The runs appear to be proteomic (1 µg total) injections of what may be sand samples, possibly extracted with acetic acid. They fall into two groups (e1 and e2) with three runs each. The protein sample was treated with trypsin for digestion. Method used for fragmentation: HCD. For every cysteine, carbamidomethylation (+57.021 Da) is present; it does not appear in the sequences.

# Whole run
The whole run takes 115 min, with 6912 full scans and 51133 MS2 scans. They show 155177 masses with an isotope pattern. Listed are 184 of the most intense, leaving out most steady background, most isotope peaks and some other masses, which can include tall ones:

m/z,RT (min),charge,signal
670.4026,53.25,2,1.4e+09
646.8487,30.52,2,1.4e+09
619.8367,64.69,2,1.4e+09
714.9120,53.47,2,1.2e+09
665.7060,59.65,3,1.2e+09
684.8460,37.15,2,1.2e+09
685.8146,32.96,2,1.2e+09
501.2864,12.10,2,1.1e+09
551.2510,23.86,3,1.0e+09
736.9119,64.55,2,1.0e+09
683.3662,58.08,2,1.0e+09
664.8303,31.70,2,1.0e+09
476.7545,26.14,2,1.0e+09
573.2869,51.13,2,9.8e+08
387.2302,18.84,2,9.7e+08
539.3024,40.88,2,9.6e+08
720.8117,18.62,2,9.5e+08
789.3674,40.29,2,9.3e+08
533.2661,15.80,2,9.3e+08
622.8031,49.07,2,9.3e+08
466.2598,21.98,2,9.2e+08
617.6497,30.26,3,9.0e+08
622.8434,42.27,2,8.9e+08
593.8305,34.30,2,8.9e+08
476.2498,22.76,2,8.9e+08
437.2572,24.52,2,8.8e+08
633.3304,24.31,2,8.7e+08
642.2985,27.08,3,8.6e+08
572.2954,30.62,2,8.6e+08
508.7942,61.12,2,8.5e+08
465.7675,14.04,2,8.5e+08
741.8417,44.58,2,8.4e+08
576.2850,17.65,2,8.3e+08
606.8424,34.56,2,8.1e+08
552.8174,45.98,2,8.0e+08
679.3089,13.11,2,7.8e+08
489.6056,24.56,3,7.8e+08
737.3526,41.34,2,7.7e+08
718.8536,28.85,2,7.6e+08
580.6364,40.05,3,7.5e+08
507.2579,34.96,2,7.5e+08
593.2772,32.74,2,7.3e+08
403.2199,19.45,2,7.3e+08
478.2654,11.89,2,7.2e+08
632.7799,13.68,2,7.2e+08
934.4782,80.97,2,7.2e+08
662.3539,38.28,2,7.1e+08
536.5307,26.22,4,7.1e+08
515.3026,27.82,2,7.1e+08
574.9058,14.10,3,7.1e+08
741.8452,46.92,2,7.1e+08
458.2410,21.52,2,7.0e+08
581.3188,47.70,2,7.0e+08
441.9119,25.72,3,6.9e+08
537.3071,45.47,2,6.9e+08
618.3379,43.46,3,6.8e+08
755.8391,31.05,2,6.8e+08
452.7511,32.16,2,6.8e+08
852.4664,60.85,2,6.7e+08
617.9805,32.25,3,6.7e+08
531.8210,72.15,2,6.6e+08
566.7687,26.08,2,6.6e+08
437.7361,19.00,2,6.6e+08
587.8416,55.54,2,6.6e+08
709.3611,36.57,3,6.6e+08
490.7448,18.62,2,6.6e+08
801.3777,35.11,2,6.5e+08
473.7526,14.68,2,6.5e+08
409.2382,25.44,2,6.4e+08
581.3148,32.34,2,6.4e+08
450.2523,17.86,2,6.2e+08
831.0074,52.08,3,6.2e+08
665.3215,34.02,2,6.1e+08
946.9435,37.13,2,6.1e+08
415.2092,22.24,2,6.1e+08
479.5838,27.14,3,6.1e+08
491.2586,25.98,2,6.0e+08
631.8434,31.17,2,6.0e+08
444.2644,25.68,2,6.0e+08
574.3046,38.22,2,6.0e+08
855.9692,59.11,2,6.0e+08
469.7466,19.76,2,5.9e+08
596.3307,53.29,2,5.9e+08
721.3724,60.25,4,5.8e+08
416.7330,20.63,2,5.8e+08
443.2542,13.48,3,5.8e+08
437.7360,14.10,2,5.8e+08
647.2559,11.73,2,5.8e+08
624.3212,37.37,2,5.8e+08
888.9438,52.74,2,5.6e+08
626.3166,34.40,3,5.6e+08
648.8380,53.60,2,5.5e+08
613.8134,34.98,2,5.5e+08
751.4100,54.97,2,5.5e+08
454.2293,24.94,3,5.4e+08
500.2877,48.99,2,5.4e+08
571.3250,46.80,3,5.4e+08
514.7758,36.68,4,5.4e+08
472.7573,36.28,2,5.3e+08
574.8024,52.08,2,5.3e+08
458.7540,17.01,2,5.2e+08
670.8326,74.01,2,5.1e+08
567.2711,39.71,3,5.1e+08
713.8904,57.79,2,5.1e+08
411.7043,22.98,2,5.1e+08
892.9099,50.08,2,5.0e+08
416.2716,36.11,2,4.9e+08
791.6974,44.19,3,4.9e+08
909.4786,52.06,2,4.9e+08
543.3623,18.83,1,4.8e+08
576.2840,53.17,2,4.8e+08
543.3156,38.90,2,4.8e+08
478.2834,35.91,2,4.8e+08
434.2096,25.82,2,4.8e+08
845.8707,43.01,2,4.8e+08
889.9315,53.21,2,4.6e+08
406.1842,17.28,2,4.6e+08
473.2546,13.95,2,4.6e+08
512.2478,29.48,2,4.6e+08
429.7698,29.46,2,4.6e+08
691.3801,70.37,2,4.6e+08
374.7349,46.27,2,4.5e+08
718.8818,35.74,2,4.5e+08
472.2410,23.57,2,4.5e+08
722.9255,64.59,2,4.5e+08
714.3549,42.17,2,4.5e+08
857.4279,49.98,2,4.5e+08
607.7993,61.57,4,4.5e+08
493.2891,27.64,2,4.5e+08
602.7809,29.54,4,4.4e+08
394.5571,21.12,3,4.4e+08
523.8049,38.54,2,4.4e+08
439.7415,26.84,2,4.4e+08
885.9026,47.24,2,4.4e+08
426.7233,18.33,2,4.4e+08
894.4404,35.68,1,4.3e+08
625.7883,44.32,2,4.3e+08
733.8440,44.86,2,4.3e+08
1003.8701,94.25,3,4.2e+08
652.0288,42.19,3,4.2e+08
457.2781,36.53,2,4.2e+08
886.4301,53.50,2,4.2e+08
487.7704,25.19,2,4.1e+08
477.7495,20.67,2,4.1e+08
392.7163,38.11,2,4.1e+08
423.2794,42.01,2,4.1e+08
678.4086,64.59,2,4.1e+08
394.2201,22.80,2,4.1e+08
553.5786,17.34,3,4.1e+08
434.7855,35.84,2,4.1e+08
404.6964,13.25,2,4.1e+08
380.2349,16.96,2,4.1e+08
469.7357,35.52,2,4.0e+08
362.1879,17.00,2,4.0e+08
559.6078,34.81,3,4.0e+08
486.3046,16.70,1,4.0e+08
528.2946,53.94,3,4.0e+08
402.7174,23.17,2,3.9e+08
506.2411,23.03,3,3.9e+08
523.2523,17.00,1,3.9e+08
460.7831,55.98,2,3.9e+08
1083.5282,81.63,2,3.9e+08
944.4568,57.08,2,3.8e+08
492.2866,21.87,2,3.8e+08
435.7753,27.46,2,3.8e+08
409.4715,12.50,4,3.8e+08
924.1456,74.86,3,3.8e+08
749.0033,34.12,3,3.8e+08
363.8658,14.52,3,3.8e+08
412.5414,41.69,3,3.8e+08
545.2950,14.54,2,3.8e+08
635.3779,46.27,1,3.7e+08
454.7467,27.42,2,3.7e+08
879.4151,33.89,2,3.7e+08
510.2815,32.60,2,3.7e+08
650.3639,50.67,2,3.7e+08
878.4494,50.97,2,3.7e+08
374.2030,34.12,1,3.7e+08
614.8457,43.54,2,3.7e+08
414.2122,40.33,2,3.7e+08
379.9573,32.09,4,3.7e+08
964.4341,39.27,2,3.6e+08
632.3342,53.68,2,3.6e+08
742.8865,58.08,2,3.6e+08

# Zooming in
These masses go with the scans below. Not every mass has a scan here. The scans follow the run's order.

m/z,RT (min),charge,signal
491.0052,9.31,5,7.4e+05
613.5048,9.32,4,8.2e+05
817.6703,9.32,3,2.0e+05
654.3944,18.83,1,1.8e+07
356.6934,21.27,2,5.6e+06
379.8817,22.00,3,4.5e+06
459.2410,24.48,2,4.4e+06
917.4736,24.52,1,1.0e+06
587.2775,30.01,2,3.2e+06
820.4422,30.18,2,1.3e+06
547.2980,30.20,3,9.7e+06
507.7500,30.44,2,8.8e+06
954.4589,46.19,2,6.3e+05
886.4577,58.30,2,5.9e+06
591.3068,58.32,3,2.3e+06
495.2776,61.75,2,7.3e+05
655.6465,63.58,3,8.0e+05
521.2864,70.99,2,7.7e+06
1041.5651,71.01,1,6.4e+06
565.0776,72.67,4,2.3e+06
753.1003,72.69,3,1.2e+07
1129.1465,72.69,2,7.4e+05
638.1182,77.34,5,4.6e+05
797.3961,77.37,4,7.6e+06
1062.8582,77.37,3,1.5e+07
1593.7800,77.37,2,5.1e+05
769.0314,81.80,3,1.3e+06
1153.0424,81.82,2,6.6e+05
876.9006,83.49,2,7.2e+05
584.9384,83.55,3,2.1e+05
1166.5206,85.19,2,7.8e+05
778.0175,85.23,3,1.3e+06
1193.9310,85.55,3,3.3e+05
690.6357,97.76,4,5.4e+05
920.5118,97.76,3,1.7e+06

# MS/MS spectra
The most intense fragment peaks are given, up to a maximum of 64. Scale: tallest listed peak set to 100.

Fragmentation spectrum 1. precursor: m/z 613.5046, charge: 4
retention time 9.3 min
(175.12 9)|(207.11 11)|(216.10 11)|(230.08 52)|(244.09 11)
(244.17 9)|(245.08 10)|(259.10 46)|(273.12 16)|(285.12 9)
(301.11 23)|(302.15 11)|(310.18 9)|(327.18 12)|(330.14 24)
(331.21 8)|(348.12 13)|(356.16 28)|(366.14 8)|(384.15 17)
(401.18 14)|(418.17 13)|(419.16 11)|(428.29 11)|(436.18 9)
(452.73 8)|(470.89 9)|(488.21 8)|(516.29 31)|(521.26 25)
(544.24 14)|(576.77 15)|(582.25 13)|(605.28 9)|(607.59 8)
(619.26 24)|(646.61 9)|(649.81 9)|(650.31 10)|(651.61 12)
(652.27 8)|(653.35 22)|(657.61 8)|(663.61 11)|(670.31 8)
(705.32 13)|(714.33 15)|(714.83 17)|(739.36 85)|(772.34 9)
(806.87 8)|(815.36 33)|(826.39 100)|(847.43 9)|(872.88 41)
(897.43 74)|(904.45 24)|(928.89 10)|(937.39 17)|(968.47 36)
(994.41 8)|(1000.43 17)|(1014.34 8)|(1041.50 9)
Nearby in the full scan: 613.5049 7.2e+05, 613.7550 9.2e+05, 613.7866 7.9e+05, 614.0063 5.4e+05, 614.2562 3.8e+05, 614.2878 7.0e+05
Candidates:
* GGDAYNEDSDEEQHGGHHGQGVR, very strong
Peak assignments: 175.12 is y1+ | 230.08 is b3+ | 244.09 is internal-GDA | 273.12 is a4+ | 301.11 is b4+ | 327.18 is y6++ | 331.21 is y3+ | 452.73 is y9++ | 516.29 is y5+ | 521.26 is y10++ | 576.77 is y11-NH3++ | 582.25 is y16+++ | 649.81 is y12++ | 650.31 is y12++ isotope | 653.35 is y6+ | 705.32 is y13-H2O++ | 714.33 is y13++ | 815.36 is y15++ | 847.43 is y8+ | 872.88 is y16++ | 904.45 is y9+ | 928.89 is y17-NH3++ | 937.39 is y17++ | 994.41 is y18++ | 1041.50 is y10+
Further peaks fit a co-eluting peptide: SGNAASPSSSAYK/2 at m/z 613.79, with 259.10 is b3+ | 310.18 is y2+ | 330.14 is b4+ | 401.18 is b5+ | 488.21 is b6+ | 739.36 is y7+ | 826.39 is y8+ | 897.43 is y9+ | 968.47 is y10+

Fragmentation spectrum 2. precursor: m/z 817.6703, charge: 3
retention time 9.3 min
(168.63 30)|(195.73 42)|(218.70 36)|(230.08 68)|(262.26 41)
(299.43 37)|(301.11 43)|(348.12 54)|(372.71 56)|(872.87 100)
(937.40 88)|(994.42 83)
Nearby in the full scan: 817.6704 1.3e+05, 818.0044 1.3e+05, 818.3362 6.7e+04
The same neutral mass as scan 1, in a different charge state and at about the same time. The peaks in common include scan 1's b3+, b4+, y16++, y17++ and y18++.
Candidates:
* GGDAYNEDSDEEQHGGHHGQGVR, weak
Peak assignments: 230.08 is b3+ | 301.11 is b4+ | 872.87 is y16++ | 937.40 is y17++ | 994.42 is y18++

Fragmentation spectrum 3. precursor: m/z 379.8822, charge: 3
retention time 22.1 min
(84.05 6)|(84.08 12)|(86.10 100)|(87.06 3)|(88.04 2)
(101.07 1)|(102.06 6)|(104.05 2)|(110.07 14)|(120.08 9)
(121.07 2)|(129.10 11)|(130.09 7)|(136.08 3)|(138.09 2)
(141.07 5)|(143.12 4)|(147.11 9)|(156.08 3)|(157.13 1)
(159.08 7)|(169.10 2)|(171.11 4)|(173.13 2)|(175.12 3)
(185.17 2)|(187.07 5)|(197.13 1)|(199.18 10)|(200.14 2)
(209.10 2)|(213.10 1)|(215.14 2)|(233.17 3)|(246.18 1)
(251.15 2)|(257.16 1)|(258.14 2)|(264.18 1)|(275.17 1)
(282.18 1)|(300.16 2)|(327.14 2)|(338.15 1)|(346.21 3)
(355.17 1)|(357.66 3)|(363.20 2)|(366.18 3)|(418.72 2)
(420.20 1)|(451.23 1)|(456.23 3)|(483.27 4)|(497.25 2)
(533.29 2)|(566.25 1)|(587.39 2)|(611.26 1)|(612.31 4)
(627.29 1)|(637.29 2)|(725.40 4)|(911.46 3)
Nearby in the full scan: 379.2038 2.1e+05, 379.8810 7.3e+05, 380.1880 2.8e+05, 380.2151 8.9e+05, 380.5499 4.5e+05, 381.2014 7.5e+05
Candidates:
* ILGELEHAQK, very strong
Peak assignments: 84.05 is immonium E-H2O | 84.08 is immonium K-NH3 | 86.10 is immonium L/I | 101.07 is immonium Q | 102.06 is immonium E | 110.07 is immonium H | 129.10 is y1-H2O+ | 130.09 is y1-NH3+ | 138.09 is y2++ | 143.12 is internal-LG-CO | 147.11 is y1+ | 159.08 is internal-GE-CO | 171.11 is internal-LG | 187.07 is internal-GE | 199.18 is a2+ | 209.10 is internal-HA | 257.16 is y2-H2O+ | 258.14 is y2-NH3+ | 275.17 is y2+ | 300.16 is internal-LGE | 338.15 is internal-EHA | 346.21 is y3+ | 363.20 is y6++ | 418.72 is y7-H2O++ | 451.23 is internal-LEHA | 456.23 is y8++ | 483.27 is y4+ | 612.31 is y5+ | 725.40 is y6+ | 911.46 is y8+

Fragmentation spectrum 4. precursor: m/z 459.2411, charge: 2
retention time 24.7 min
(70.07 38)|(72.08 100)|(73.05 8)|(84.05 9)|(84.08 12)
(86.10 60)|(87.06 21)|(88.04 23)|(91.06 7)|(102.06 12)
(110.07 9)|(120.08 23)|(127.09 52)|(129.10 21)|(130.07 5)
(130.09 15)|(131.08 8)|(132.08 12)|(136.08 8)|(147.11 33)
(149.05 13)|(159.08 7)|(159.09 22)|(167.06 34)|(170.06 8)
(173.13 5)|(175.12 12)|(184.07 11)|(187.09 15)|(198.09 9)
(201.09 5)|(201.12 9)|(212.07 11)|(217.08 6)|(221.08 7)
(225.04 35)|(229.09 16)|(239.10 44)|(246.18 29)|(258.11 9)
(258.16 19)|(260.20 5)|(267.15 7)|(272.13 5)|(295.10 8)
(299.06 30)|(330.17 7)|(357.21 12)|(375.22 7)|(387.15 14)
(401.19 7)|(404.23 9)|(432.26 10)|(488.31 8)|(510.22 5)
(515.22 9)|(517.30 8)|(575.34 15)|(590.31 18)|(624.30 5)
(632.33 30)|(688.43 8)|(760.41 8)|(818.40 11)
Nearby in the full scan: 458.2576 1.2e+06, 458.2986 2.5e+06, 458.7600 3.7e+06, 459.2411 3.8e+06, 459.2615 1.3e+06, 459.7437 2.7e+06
Candidates:
* VWDAAEVK, very strong
Peak assignments: 72.08 is immonium V | 84.05 is immonium E-H2O | 84.08 is immonium K-NH3 | 88.04 is immonium D | 102.06 is immonium E | 129.10 is y1-H2O+ | 130.09 is y1-NH3+ | 147.11 is y1+ | 159.09 is immonium W | 246.18 is y2+ | 258.11 is internal-DAA | 258.16 is a2+ | 272.13 is internal-AAE | 357.21 is y3-H2O+ | 375.22 is y3+ | 387.15 is internal-DAAE | 401.19 is y7-NH3++ | 517.30 is y5+ | 632.33 is y6+ | 818.40 is y7+

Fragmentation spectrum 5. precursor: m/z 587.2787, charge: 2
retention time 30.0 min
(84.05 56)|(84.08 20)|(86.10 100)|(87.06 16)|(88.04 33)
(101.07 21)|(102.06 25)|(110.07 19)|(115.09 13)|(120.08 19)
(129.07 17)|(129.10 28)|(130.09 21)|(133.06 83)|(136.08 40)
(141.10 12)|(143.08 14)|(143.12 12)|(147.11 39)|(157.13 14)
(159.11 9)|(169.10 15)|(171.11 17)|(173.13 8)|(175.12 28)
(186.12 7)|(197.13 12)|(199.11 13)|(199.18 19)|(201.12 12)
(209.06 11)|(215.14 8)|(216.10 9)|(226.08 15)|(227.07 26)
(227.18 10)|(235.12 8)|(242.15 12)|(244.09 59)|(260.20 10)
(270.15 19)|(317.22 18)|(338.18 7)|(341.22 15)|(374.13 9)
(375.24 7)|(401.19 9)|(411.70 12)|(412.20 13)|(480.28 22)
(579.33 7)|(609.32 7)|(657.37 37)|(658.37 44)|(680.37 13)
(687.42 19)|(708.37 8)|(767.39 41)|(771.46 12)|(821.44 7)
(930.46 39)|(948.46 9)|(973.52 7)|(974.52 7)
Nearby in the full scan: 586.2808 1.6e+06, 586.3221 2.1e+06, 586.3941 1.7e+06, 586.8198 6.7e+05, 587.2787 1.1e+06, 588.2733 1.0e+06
Candidates:
* DQYSAEYGLK, very strong
Peak assignments: 84.05 is immonium E-H2O | 84.08 is immonium K-NH3 | 86.10 is immonium L/I | 88.04 is a1+ | 101.07 is immonium Q | 102.06 is immonium E | 129.10 is y1-H2O+ | 130.09 is y1-NH3+ | 136.08 is immonium Y | 147.11 is y1+ | 216.10 is a2+ | 226.08 is b2-H2O+ | 227.07 is b2-NH3+ | 244.09 is b2+ | 260.20 is y2+ | 317.22 is y3+ | 480.28 is y4+ | 609.32 is y5+ | 680.37 is y6+ | 767.39 is y7+ | 930.46 is y8+

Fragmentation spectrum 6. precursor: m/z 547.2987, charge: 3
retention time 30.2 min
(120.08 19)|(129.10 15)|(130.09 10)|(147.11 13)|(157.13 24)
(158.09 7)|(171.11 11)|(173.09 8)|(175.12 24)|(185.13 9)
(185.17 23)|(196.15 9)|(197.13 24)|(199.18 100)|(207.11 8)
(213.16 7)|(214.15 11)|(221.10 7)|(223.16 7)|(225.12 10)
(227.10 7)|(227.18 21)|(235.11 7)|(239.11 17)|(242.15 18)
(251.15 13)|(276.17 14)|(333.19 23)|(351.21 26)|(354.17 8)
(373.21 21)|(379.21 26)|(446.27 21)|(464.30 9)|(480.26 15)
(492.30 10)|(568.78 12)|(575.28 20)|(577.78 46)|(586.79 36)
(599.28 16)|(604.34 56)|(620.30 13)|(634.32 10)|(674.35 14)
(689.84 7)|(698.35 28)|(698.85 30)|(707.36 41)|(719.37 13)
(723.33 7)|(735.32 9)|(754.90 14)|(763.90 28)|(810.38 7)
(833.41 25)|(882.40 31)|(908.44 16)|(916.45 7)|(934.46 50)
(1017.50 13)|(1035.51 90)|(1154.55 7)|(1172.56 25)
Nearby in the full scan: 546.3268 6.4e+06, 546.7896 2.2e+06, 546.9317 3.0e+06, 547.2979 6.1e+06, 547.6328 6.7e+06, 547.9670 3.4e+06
Candidates:
* ILGALHTTNDGTISAR, very strong
Peak assignments: 157.13 is internal-AL-CO | 158.09 is y1-NH3+ | 171.11 is internal-LG | 175.12 is y1+ | 185.13 is internal-AL | 199.18 is a2+ | 221.10 is internal-HT-H2O | 223.16 is internal-LH-CO | 227.18 is b2+ | 239.11 is internal-HT | 242.15 is internal-LGA | 251.15 is internal-LH | 333.19 is y3+ | 373.21 is internal-TISA | 379.21 is internal-GALH | 446.27 is y4+ | 577.78 is y11-H2O++ | 586.79 is y11++ | 604.34 is y6+ | 634.32 is y12-H2O++ | 698.35 is y14-H2O++ | 698.85 is y14-H2O++ isotope | 707.36 is y14++ | 719.37 is y7+ | 754.90 is y15-H2O++ | 763.90 is y15++ | 833.41 is y8+ | 916.45 is y9-H2O+ | 934.46 is y9+ | 1017.50 is y10-H2O+ | 1035.51 is y10+ | 1154.55 is y11-H2O+ | 1172.56 is y11+

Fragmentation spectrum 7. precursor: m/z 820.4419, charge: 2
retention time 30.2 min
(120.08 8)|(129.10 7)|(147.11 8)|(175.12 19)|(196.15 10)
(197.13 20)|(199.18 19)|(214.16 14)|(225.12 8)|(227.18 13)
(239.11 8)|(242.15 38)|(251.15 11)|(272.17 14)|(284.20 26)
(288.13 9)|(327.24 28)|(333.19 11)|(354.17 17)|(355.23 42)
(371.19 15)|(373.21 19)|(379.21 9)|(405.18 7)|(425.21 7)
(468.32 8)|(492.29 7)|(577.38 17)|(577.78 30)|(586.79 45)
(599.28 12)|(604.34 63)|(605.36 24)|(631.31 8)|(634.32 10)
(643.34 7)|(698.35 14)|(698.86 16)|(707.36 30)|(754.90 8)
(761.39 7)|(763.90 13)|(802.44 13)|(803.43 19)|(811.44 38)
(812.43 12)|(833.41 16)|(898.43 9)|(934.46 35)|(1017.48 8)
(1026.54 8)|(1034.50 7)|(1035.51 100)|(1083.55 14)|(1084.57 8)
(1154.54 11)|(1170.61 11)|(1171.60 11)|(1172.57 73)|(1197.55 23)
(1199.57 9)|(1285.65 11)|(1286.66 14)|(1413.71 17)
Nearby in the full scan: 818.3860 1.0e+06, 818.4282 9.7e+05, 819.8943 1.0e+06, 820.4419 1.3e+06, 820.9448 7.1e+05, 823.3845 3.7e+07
Same neutral mass as scan 6, in a different charge state and at about the same time. Shared peaks include scan 6's y6+, y8+, y9+, y10+, y11+, y11++, y14++ and y15++.
Candidates:
* ILGALHTTNDGTISAR, very strong
Peak assignments: 175.12 is y1+ | 199.18 is a2+ | 227.18 is b2+ | 239.11 is internal-HT | 242.15 is internal-LGA | 251.15 is internal-LH | 284.20 is b3+ | 327.24 is a4+ | 333.19 is y3+ | 355.23 is b4+ | 373.21 is internal-TISA | 379.21 is internal-GALH | 468.32 is b5+ | 577.78 is y11-H2O++ | 586.79 is y11++ | 604.34 is y6+ | 634.32 is y12-H2O++ | 698.35 is y14-H2O++ | 698.86 is y14-H2O++ isotope | 707.36 is y14++ | 754.90 is y15-H2O++ | 763.90 is y15++ | 811.44 is p-H2O++ | 833.41 is y8+ | 934.46 is y9+ | 1035.51 is y10+ | 1172.57 is y11+ | 1285.65 is y12+ | 1286.66 is y12+ isotope | 1413.71 is y14+

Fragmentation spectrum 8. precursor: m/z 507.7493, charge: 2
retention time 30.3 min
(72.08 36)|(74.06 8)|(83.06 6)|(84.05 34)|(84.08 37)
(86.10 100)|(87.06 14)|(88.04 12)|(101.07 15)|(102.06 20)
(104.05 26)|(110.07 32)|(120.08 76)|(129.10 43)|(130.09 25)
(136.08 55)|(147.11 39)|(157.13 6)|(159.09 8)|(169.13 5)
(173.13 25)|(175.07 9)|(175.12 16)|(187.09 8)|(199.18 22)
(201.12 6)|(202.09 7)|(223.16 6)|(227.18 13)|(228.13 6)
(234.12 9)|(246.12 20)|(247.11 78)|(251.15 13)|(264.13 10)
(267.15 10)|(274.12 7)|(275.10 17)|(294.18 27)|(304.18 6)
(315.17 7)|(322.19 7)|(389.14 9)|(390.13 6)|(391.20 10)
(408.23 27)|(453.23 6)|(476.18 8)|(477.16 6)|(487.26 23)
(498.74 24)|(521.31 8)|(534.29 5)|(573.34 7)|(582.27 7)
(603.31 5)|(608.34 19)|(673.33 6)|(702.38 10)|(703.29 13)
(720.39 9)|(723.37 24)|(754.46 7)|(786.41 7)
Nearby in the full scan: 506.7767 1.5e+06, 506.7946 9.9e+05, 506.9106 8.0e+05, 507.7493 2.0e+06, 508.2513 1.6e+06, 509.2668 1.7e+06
Candidates:
* QYDSINFK, very strong
Peak assignments: 84.05 is immonium Q-NH3 | 84.08 is immonium K-NH3 | 86.10 is immonium L/I | 87.06 is immonium N | 88.04 is immonium D | 101.07 is a1+ | 120.08 is immonium F | 129.10 is y1-H2O+ | 130.09 is y1-NH3+ | 136.08 is immonium Y | 147.11 is y1+ | 173.13 is internal-SI-CO | 201.12 is internal-SI | 228.13 is internal-IN | 264.13 is a2+ | 274.12 is b2-H2O+ | 275.10 is b2-NH3+ | 294.18 is y2+ | 315.17 is internal-SIN | 389.14 is b3-H2O+ | 390.13 is b3-NH3+ | 391.20 is y3-NH3+ | 408.23 is y3+ | 476.18 is b4-H2O+ | 477.16 is b4-NH3+ | 498.74 is p-H2O++ | 521.31 is y4+ | 608.34 is y5+ | 723.37 is y6+

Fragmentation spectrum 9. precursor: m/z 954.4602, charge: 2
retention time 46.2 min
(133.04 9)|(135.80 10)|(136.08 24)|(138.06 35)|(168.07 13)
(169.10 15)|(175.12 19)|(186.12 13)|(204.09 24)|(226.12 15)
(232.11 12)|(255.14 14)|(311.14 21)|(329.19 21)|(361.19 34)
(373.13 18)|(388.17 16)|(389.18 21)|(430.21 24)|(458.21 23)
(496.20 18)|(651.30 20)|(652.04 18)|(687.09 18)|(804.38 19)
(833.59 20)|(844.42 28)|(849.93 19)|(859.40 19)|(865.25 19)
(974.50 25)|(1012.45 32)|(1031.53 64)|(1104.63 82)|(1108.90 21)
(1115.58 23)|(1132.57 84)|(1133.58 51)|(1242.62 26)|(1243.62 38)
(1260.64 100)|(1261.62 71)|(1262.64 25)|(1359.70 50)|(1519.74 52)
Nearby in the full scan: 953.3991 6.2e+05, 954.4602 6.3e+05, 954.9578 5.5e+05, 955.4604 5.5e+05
Candidates:
* YGPACVQTGGFEQIAGPR, very strong
Peak assignments: 133.04 is immonium C(cam) | 136.08 is immonium Y | 169.10 is internal-PA | 175.12 is y1+ | 226.12 is internal-GPA | 255.14 is y2-NH3+ | 329.19 is y3+ | 361.19 is a4+ | 389.18 is b4+ | 844.42 is y16++ | 974.50 is y9+ | 1031.53 is y10+ | 1132.57 is y11+ | 1242.62 is y12-H2O+ | 1243.62 is y12-NH3+ | 1260.64 is y12+ | 1359.70 is y13+ | 1519.74 is y14+

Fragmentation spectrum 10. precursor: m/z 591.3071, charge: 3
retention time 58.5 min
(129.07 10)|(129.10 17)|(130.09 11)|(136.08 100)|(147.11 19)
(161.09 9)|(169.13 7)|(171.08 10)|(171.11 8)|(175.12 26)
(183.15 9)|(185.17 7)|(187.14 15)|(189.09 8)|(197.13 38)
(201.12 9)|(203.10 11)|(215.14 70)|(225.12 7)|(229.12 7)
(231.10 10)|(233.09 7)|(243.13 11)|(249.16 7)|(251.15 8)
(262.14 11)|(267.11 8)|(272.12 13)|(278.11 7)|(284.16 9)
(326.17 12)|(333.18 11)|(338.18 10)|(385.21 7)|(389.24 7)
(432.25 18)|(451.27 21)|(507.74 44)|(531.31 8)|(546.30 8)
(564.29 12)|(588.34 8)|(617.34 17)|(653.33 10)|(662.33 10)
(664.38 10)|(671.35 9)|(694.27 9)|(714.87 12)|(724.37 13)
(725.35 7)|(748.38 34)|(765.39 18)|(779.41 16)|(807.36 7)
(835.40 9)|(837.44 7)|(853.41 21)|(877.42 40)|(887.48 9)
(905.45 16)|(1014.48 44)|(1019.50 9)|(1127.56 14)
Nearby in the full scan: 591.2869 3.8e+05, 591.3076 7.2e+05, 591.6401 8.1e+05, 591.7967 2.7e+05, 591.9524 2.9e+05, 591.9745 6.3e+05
Candidates:
* EITSTIIHEMANSGLR, very strong
Peak assignments: 175.12 is y1+ | 215.14 is a2+ | 225.12 is b2-H2O+ | 243.13 is b2+ | 326.17 is b3-H2O+ | 507.74 is y9++ | 546.30 is y5+ | 564.29 is y10++ | 617.34 is y6+ | 671.35 is y12++ | 714.87 is y13++ | 748.38 is y7+ | 765.39 is y14++ | 877.42 is y8+ | 1014.48 is y9+ | 1127.56 is y10+

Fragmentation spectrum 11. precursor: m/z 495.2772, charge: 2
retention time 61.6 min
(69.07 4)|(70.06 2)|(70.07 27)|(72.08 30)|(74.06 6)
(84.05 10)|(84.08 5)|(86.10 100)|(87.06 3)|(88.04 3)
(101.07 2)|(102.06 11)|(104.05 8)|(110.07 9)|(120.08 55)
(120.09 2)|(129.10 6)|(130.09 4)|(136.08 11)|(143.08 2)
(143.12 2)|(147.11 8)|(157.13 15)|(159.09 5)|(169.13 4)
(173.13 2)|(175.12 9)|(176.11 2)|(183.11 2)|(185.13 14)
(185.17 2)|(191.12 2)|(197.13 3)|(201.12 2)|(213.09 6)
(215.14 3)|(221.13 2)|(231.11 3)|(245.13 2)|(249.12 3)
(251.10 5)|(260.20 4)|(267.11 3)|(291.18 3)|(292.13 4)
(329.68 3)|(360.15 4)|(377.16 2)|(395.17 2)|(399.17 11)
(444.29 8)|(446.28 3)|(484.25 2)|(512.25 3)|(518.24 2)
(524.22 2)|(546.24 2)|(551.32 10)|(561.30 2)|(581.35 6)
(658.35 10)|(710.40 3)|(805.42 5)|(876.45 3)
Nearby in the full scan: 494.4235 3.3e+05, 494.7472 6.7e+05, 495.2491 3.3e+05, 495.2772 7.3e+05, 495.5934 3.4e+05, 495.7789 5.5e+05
Candidates:
* IAFPDWIK, strong
Peak assignments: 70.07 is immonium P | 84.08 is immonium K-NH3 | 86.10 is immonium L/I | 88.04 is immonium D | 120.08 is immonium F | 129.10 is y1-H2O+ | 130.09 is y1-NH3+ | 147.11 is y1+ | 157.13 is a2+ | 159.09 is immonium W | 185.13 is b2+ | 213.09 is internal-PD | 245.13 is internal-FP | 260.20 is y2+ | 329.68 is y5++ | 360.15 is internal-FPD | 399.17 is internal-PDW | 446.28 is y3+ | 512.25 is internal-PDWI | 561.30 is y4+ | 658.35 is y5+ | 805.42 is y6+ | 876.45 is y7+

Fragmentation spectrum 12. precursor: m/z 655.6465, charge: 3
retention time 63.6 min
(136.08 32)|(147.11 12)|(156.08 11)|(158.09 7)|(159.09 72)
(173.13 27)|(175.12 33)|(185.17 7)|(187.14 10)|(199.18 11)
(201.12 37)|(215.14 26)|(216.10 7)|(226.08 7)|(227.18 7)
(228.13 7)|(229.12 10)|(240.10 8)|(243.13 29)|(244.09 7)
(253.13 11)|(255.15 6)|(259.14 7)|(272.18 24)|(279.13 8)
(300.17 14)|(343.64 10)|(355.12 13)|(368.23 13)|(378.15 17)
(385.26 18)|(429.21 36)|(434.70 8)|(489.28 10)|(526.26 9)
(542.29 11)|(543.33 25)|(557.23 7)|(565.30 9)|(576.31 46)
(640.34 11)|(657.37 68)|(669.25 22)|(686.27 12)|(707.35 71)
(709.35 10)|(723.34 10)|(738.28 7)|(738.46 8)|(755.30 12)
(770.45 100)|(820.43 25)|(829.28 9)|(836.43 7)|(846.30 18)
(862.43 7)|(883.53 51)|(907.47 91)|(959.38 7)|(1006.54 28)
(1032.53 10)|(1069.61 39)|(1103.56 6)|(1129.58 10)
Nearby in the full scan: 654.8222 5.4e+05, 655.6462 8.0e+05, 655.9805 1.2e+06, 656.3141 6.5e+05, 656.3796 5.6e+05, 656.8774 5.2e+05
Candidates:
* QQDANECLVSIMSNVTR, very strong
Peak assignments: 158.09 is y1-NH3+ | 175.12 is y1+ | 240.10 is b2-NH3+ | 259.14 is y2-NH3+ | 355.12 is b3-NH3+ | 489.28 is y4+ | 557.23 is b5+ | 576.31 is y5+ | 669.25 is b6-NH3+ | 686.27 is b6+ | 707.35 is y6+ | 820.43 is y7+ | 829.28 is b7-NH3+ | 846.30 is b7+ | 907.47 is y8+ | 959.38 is b8+ | 1006.54 is y9+
Further peaks fit a co-eluting peptide: LEWLLNGTPLR/2 at m/z 656.38, with 243.13 is b2+ | 385.26 is y3+ | 429.21 is b3+ | 542.29 is b4+ | 543.33 is y5+ | 657.37 is y6+ | 770.45 is y7+ | 883.53 is y8+ | 1069.61 is y9+

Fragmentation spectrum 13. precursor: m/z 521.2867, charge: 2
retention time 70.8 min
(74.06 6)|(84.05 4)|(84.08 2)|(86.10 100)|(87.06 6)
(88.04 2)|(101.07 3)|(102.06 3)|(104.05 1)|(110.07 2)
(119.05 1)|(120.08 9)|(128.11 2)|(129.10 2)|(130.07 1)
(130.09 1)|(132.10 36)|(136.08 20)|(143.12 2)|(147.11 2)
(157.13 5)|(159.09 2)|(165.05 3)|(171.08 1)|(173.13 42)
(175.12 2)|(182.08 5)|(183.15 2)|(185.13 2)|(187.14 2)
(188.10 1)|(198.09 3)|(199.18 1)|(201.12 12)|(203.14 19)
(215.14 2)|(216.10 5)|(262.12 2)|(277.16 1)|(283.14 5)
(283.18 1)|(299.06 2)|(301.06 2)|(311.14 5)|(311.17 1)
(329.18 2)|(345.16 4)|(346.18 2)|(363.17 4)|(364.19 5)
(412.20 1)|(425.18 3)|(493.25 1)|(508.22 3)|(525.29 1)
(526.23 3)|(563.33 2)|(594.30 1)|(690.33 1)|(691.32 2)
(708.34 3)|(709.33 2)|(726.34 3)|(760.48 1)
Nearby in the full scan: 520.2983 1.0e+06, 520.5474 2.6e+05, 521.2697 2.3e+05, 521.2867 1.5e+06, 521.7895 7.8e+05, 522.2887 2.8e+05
Candidates:
* SIYFNTLAL, very strong
Peak assignments: 74.06 is immonium T | 86.10 is immonium L/I | 87.06 is immonium N | 120.08 is immonium F | 132.10 is y1+ | 136.08 is immonium Y | 173.13 is a2+ | 185.13 is y2-H2O+ | 187.14 is internal-TL-CO | 188.10 is internal-NT-CO | 198.09 is internal-NT-H2O | 201.12 is b2+ | 203.14 is y2+ | 215.14 is internal-TL | 216.10 is internal-NT | 262.12 is internal-FN | 277.16 is internal-IY | 283.14 is internal-YF-CO | 311.14 is internal-YF | 311.17 is internal-NTL-H2O | 329.18 is internal-NTL | 345.16 is internal-FNT-H2O | 346.18 is b3-H2O+ | 363.17 is internal-FNT | 364.19 is b3+ | 425.18 is internal-YFN | 493.25 is b4-H2O+ | 526.23 is internal-YFNT | 708.34 is b6-H2O+ | 726.34 is b6+

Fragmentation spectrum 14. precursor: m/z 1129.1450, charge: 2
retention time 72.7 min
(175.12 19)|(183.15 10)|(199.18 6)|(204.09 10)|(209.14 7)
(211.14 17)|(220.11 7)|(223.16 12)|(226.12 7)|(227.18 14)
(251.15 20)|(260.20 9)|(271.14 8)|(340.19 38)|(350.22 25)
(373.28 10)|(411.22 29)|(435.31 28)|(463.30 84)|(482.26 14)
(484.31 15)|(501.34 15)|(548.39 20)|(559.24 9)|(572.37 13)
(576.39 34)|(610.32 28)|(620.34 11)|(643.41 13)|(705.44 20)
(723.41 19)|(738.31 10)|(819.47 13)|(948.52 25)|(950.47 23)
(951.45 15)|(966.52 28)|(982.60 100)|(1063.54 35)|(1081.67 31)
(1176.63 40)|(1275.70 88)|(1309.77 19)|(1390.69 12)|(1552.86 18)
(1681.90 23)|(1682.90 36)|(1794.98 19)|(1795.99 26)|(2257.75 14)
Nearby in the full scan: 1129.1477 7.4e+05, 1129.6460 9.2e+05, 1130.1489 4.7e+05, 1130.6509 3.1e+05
Candidates:
* ILVHIENEDIVPLEAAQLLK, very strong
Peak assignments: 183.15 is internal-PL-CO | 199.18 is a2+ | 211.14 is internal-PL | 223.16 is internal-HI-CO | 227.18 is b2+ | 251.15 is internal-HI | 260.20 is y2+ | 271.14 is internal-AAQ | 340.19 is internal-PLE | 350.22 is internal-LVH | 373.28 is y3+ | 411.22 is internal-PLEA | 435.31 is a4+ | 463.30 is b4+ | 482.26 is internal-PLEAA | 484.31 is y4-NH3+ | 501.34 is y4+ | 548.39 is a5+ | 572.37 is y5+ | 576.39 is b5+ | 610.32 is internal-PLEAAQ | 643.41 is y6+ | 705.44 is b6+ | 819.47 is b7+ | 948.52 is b8+ | 966.52 is y17++ | 982.60 is y9+ | 1063.54 is b9+ | 1081.67 is y10+ | 1176.63 is b10+ | 1275.70 is b11+ | 1309.77 is y12+ | 1552.86 is y14+ | 1681.90 is y15+ | 1682.90 is y15+ isotope | 1794.98 is y16+ | 1795.99 is y16+ isotope

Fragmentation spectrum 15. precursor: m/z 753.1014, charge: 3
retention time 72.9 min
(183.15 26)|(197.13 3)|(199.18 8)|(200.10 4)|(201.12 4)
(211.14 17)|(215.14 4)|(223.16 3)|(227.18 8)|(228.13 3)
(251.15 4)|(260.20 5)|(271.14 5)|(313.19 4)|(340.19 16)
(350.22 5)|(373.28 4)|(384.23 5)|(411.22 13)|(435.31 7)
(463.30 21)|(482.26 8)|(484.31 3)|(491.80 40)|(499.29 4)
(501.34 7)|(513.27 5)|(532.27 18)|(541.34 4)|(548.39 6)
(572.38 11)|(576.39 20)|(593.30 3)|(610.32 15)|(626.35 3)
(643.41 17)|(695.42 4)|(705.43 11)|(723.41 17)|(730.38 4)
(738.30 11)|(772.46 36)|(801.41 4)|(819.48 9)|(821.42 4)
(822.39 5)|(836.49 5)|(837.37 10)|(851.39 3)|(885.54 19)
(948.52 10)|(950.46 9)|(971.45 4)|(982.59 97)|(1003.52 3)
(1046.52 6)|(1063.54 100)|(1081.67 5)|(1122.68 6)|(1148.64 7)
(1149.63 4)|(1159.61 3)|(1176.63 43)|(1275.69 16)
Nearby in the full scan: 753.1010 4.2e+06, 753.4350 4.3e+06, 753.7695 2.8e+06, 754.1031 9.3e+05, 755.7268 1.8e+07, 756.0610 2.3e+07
The same neutral mass as scan 14, in a different charge state and at about the same time. Recurring here: scan 14's b11+, y2+, y3+, y4+, y5+, y6+, y9+ and y10+.
Candidates:
* ILVHIENEDIVPLEAAQLLK, very strong
Peak assignments: 183.15 is internal-PL-CO | 197.13 is internal-VP | 199.18 is a2+ | 200.10 is internal-AQ | 211.14 is internal-PL | 223.16 is internal-HI-CO | 227.18 is b2+ | 251.15 is internal-HI | 260.20 is y2+ | 271.14 is internal-AAQ | 313.19 is internal-AQL | 340.19 is internal-PLE | 350.22 is internal-LVH | 373.28 is y3+ | 384.23 is internal-AAQL | 411.22 is internal-PLEA | 435.31 is a4+ | 463.30 is b4+ | 482.26 is internal-PLEAA | 484.31 is y4-NH3+ | 491.80 is y9++ | 501.34 is y4+ | 532.27 is b9++ | 541.34 is y10++ | 548.39 is a5+ | 572.38 is y5+ | 576.39 is b5+ | 610.32 is internal-PLEAAQ | 643.41 is y6+ | 705.43 is b6+ | 772.46 is y7+ | 819.48 is b7+ | 885.54 is y8+ | 948.52 is b8+ | 982.59 is y9+ | 1046.52 is b9-NH3+ | 1063.54 is b9+ | 1081.67 is y10+ | 1159.61 is b10-NH3+ | 1176.63 is b10+ | 1275.69 is b11+

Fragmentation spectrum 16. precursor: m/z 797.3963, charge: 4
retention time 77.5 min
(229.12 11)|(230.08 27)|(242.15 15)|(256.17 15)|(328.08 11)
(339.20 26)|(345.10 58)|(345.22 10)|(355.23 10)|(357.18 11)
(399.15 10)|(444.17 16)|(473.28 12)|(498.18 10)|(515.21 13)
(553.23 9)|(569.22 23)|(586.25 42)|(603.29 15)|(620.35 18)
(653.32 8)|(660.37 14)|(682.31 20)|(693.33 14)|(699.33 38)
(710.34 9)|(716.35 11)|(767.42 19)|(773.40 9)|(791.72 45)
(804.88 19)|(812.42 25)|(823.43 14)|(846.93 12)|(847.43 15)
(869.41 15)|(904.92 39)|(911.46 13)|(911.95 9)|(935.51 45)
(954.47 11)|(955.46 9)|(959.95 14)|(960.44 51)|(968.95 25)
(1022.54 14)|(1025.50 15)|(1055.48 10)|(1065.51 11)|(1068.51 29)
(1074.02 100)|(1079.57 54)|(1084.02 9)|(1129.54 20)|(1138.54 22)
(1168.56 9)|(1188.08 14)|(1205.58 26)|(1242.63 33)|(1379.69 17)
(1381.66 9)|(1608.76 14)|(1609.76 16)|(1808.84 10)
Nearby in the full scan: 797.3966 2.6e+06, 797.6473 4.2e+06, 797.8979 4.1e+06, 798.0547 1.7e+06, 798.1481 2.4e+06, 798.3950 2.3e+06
Candidates:
* DNDVAAIIVEPIQAEGGDHYGSPAFFQGLR, very strong
Peak assignments: 229.12 is internal-VE | 230.08 is b2+ | 242.15 is internal-IQ | 256.17 is internal-AAI | 328.08 is b3-NH3+ | 339.20 is internal-PIQ | 345.10 is b3+ | 345.22 is y3+ | 355.23 is internal-VAAI | 357.18 is internal-DVAA | 444.17 is b4+ | 473.28 is y4+ | 498.18 is b5-NH3+ | 515.21 is b5+ | 569.22 is b6-NH3+ | 586.25 is b6+ | 620.35 is y5+ | 682.31 is b7-NH3+ | 699.33 is b7+ | 716.35 is y20+++ | 767.42 is y6+ | 804.88 is y15++ | 812.42 is b8+ | 869.41 is y16++ | 904.92 is y17++ | 935.51 is y8+ | 959.95 is y18-H2O++ | 960.44 is y18-NH3++ | 968.95 is y18++ | 1022.54 is y9+ | 1025.50 is y19++ | 1065.51 is y20-NH3++ | 1074.02 is y20++ | 1079.57 is y10+ | 1129.54 is y21-H2O++ | 1138.54 is y21++ | 1188.08 is y22++ | 1242.63 is y11+ | 1379.69 is y12+ | 1608.76 is y15+ | 1609.76 is y15+ isotope | 1808.84 is y17+

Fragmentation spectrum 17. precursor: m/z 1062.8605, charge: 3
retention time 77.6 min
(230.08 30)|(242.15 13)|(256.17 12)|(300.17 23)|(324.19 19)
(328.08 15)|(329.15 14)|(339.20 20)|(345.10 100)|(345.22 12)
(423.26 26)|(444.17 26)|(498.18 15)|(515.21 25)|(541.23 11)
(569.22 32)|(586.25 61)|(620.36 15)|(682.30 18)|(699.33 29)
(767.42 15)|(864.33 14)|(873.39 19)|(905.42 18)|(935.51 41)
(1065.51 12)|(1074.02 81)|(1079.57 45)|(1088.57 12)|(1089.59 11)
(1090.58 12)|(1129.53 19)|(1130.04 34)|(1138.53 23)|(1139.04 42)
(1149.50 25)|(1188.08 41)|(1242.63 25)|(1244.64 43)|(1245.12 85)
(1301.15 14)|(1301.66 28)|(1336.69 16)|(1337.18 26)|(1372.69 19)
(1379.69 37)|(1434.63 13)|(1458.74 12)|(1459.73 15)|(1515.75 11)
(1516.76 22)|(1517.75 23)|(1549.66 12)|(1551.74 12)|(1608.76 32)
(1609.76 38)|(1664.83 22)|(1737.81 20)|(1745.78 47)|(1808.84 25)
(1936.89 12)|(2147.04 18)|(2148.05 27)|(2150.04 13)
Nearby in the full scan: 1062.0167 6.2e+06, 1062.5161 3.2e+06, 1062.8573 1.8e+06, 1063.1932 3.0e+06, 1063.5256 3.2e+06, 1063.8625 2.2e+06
The same neutral mass as scan 16, at another charge and at about the same time. Shared peaks include scan 16's y10+, y11+, y12+, y15+, y17+, y20++, y21++ and y22++.
Candidates:
* DNDVAAIIVEPIQAEGGDHYGSPAFFQGLR, very strong
Peak assignments: 230.08 is b2+ | 242.15 is internal-IQ | 256.17 is internal-AAI | 328.08 is b3-NH3+ | 329.15 is internal-NDV | 339.20 is internal-PIQ | 345.10 is b3+ | 345.22 is y3+ | 444.17 is b4+ | 498.18 is b5-NH3+ | 515.21 is b5+ | 569.22 is b6-NH3+ | 586.25 is b6+ | 620.36 is y5+ | 682.30 is b7-NH3+ | 699.33 is b7+ | 767.42 is y6+ | 935.51 is y8+ | 1065.51 is y20-NH3++ | 1074.02 is y20++ | 1079.57 is y10+ | 1129.53 is y21-H2O++ | 1130.04 is y21-NH3++ | 1138.53 is y21++ | 1139.04 is y21++ isotope | 1188.08 is y22++ | 1242.63 is y11+ | 1301.15 is y24++ | 1301.66 is y24++ isotope | 1336.69 is y25++ | 1379.69 is y12+ | 1551.74 is y14+ | 1608.76 is y15+ | 1609.76 is y15+ isotope | 1737.81 is y16+ | 1808.84 is y17+ | 1936.89 is y18+ | 2147.04 is y20+ | 2148.05 is y20+ isotope

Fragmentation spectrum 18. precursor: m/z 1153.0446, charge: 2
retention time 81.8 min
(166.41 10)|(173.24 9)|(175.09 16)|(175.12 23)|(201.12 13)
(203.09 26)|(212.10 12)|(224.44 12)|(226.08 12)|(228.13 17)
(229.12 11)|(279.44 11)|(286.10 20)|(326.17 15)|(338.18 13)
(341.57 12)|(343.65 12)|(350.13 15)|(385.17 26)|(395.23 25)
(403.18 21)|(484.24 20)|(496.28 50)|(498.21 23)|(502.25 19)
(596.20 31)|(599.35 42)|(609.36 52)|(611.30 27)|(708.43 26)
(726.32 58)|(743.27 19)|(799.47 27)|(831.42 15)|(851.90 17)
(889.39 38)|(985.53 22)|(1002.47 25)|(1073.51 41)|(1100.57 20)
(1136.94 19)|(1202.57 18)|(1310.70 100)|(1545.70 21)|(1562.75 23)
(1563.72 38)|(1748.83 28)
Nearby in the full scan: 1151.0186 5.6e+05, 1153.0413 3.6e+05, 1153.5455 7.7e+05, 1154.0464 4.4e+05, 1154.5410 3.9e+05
Candidates:
* AMLNQGQSNDFEDFVLTTFK, strong
Peak assignments: 175.09 is a2+ | 203.09 is b2+ | 395.23 is y3+ | 496.28 is y4+ | 609.36 is y5+ | 708.43 is y6+ | 726.32 is b7-NH3+ | 1545.70 is y13-NH3+ | 1562.75 is y13+

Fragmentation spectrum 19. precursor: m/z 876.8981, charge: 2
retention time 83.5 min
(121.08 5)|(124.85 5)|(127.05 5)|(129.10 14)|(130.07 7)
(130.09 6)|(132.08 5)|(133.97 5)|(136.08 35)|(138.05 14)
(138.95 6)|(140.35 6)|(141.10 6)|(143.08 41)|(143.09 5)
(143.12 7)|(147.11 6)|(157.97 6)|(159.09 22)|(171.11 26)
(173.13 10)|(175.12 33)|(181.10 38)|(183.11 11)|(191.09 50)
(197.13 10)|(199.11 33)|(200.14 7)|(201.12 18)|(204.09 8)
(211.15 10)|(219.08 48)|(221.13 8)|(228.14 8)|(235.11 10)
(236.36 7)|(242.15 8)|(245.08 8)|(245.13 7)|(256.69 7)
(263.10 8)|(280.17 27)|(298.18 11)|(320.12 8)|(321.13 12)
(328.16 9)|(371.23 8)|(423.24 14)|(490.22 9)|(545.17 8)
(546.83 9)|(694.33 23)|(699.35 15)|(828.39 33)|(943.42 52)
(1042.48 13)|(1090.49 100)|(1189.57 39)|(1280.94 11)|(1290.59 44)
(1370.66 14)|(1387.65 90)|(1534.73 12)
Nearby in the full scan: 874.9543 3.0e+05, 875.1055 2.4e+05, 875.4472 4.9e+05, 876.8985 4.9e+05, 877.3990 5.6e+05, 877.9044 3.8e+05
Candidates:
* SMFPTVFDEFETFR, very strong
Peak assignments: 171.11 is internal-PT-CO | 173.13 is internal-TV-CO | 175.12 is y1+ | 181.10 is internal-PT-H2O | 183.11 is internal-TV-H2O | 191.09 is a2+ | 199.11 is internal-PT | 201.12 is internal-TV | 219.08 is b2+ | 235.11 is internal-FD-CO | 245.08 is internal-DE | 245.13 is internal-FP | 263.10 is internal-FD | 280.17 is internal-PTV-H2O | 298.18 is internal-PTV | 423.24 is y3+ | 694.33 is y11++ | 699.35 is y5+ | 828.39 is y6+ | 943.42 is y7+ | 1090.49 is y8+ | 1189.57 is y9+ | 1290.59 is y10+ | 1387.65 is y11+ | 1534.73 is y12+

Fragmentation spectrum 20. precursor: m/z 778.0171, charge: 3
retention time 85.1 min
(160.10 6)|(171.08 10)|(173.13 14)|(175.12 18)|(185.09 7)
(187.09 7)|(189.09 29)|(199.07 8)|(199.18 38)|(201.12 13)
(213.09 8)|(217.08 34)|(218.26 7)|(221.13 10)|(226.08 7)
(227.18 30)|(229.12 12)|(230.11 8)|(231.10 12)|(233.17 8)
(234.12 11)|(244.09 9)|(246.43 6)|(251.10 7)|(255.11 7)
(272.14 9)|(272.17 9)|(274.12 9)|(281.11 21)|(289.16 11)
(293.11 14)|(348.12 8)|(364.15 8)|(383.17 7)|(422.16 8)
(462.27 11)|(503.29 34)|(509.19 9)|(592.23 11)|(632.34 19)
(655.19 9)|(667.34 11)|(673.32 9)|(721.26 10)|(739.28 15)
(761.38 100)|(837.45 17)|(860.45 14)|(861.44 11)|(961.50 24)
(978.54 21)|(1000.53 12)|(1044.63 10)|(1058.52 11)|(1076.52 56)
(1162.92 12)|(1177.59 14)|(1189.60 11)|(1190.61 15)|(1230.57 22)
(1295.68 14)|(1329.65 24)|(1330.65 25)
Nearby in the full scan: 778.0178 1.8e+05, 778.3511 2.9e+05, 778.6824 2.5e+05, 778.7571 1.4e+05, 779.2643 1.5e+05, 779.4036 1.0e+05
Candidates:
* SEYETEMSWLDTVEETINR, very strong
Peak assignments: 173.13 is internal-TV-CO | 175.12 is y1+ | 189.09 is a2+ | 199.07 is b2-H2O+ | 201.12 is internal-TV | 213.09 is internal-ET-H2O | 217.08 is b2+ | 229.12 is internal-LD | 231.10 is internal-ET | 272.14 is y2-NH3+ | 274.12 is internal-SW | 289.16 is y2+ | 293.11 is internal-EY | 348.12 is internal-EMS | 422.16 is internal-EYE | 503.29 is y4+ | 509.19 is b4+ | 592.23 is b5-H2O+ | 632.34 is y5+ | 721.26 is b6-H2O+ | 739.28 is b6+ | 761.38 is y6+ | 860.45 is y7+ | 961.50 is y8+ | 1058.52 is y9-H2O+ | 1076.52 is y9+ | 1189.60 is y10+ | 1190.61 is y10+ isotope

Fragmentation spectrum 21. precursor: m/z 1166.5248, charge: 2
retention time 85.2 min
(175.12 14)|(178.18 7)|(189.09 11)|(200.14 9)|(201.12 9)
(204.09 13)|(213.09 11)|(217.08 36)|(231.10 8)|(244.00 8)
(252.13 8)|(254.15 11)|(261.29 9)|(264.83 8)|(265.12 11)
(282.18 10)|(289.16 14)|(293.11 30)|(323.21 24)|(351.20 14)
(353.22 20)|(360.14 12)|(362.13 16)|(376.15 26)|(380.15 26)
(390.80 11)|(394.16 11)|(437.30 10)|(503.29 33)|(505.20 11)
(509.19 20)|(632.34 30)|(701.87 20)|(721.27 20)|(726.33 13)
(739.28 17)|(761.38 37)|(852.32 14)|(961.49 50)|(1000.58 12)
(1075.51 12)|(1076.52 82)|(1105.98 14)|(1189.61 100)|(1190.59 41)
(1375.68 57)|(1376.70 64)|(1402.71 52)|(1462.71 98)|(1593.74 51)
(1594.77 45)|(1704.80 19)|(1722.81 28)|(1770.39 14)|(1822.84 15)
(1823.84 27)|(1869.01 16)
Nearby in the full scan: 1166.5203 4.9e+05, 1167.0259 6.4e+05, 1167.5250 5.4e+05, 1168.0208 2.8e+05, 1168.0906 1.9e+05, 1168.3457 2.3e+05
Same neutral mass as scan 20, at another charge and at about the same time. The peaks in common include that scan's y1+, y2+, y4+, y5+, y6+, y8+, y9+ and y10+.
Candidates:
* SEYETEMSWLDTVEETINR, very strong
Peak assignments: 175.12 is y1+ | 189.09 is a2+ | 201.12 is internal-TV | 213.09 is internal-ET-H2O | 217.08 is b2+ | 231.10 is internal-ET | 265.12 is internal-EY-CO | 289.16 is y2+ | 293.11 is internal-EY | 360.14 is internal-ETE | 362.13 is b3-H2O+ | 376.15 is internal-YET-H2O | 380.15 is b3+ | 394.16 is internal-YET | 503.29 is y4+ | 509.19 is b4+ | 632.34 is y5+ | 721.27 is b6-H2O+ | 739.28 is b6+ | 761.38 is y6+ | 961.49 is y8+ | 1076.52 is y9+ | 1189.61 is y10+ | 1375.68 is y11+ | 1462.71 is y12+ | 1593.74 is y13+ | 1704.80 is y14-H2O+ | 1722.81 is y14+ | 1823.84 is y15+

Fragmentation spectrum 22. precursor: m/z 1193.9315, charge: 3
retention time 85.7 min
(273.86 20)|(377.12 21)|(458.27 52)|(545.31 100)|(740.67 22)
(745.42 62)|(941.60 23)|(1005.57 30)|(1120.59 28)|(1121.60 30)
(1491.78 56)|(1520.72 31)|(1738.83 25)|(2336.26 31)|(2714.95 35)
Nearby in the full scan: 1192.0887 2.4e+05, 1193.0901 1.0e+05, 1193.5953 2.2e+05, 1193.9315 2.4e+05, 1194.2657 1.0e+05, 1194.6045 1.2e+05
Candidates:
* ENIGLFNGDPNNITLMGQSAGGASVDFLSISPVSR as its M+2 isotope, weak
* ENIGLFN[+0.9840]GDPNNITLMGQSAGGASVDFLSISPVSR as its M+1 isotope, very weak
The extra dalton could be deamidation or an isotope peak.
Peak assignments for the first candidate: 458.27 is y4+ | 545.31 is y5+ | 745.42 is y7+ | 1005.57 is y9+ | 1120.59 is y10+ | 1121.60 is y10+ isotope | 1491.78 is y15+

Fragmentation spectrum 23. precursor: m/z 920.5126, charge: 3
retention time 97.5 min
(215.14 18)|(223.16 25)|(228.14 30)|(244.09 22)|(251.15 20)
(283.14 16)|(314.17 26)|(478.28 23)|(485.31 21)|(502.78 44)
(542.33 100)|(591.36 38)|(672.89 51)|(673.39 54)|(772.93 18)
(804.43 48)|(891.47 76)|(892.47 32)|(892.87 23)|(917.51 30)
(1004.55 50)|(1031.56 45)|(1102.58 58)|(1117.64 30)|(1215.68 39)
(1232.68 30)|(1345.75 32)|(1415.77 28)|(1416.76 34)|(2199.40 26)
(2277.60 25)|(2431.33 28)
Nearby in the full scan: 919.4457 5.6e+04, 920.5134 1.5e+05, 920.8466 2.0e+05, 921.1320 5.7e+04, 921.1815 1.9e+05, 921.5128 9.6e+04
Candidates:
* HIGVAIGDQILNLAEIANLFDGPQLK, very strong
Peak assignments: 223.16 is a2+ | 228.14 is internal-LN | 244.09 is internal-DQ | 251.15 is b2+ | 283.14 is internal-GPQ | 314.17 is internal-LAE | 478.28 is b5+ | 485.31 is y4+ | 502.78 is b10++ | 542.33 is y5+ | 591.36 is b6+ | 672.89 is b13++ | 673.39 is b13++ isotope | 772.93 is b15++ | 804.43 is y7+ | 891.47 is b9+ | 917.51 is y8+ | 1004.55 is b10+ | 1031.56 is y9+ | 1102.58 is y10+ | 1117.64 is b11+ | 1215.68 is y11+ | 1415.77 is b14+

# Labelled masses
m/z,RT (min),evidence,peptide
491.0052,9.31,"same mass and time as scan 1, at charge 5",GGDAYNEDSDEEQHGGHHGQGVR
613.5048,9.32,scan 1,GGDAYNEDSDEEQHGGHHGQGVR
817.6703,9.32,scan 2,GGDAYNEDSDEEQHGGHHGQGVR (uncertain)
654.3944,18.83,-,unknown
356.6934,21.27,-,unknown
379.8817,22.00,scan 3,ILGELEHAQK
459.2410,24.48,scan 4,VWDAAEVK
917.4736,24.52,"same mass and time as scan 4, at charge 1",VWDAAEVK
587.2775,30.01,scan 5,DQYSAEYGLK
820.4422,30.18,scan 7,ILGALHTTNDGTISAR
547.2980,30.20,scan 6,ILGALHTTNDGTISAR
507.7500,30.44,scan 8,QYDSINFK
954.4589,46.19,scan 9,YGPACVQTGGFEQIAGPR
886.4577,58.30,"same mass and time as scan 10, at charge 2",EITSTIIHEMANSGLR
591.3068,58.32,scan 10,EITSTIIHEMANSGLR
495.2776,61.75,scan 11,IAFPDWIK
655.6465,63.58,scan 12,QQDANECLVSIMSNVTR
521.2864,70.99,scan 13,SIYFNTLAL
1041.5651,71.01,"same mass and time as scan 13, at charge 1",SIYFNTLAL
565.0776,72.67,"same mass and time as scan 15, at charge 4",ILVHIENEDIVPLEAAQLLK
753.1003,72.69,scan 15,ILVHIENEDIVPLEAAQLLK
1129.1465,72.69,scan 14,ILVHIENEDIVPLEAAQLLK
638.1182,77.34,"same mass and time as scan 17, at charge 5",DNDVAAIIVEPIQAEGGDHYGSPAFFQGLR
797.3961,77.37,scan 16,DNDVAAIIVEPIQAEGGDHYGSPAFFQGLR
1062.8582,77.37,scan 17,DNDVAAIIVEPIQAEGGDHYGSPAFFQGLR
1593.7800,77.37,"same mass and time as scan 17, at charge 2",DNDVAAIIVEPIQAEGGDHYGSPAFFQGLR
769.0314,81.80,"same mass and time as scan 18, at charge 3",AMLNQGQSNDFEDFVLTTFK
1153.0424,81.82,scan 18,AMLNQGQSNDFEDFVLTTFK
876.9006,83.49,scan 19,SMFPTVFDEFETFR
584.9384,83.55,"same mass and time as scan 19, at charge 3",SMFPTVFDEFETFR
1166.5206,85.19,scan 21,SEYETEMSWLDTVEETINR
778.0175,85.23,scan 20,SEYETEMSWLDTVEETINR
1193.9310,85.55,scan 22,ENIGLFNGDPNNITLMGQSAGGASVDFLSISPVSR as its M+2 isotope (uncertain)
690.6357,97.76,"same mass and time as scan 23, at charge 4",HIGVAIGDQILNLAEIANLFDGPQLK
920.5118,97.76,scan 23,HIGVAIGDQILNLAEIANLFDGPQLK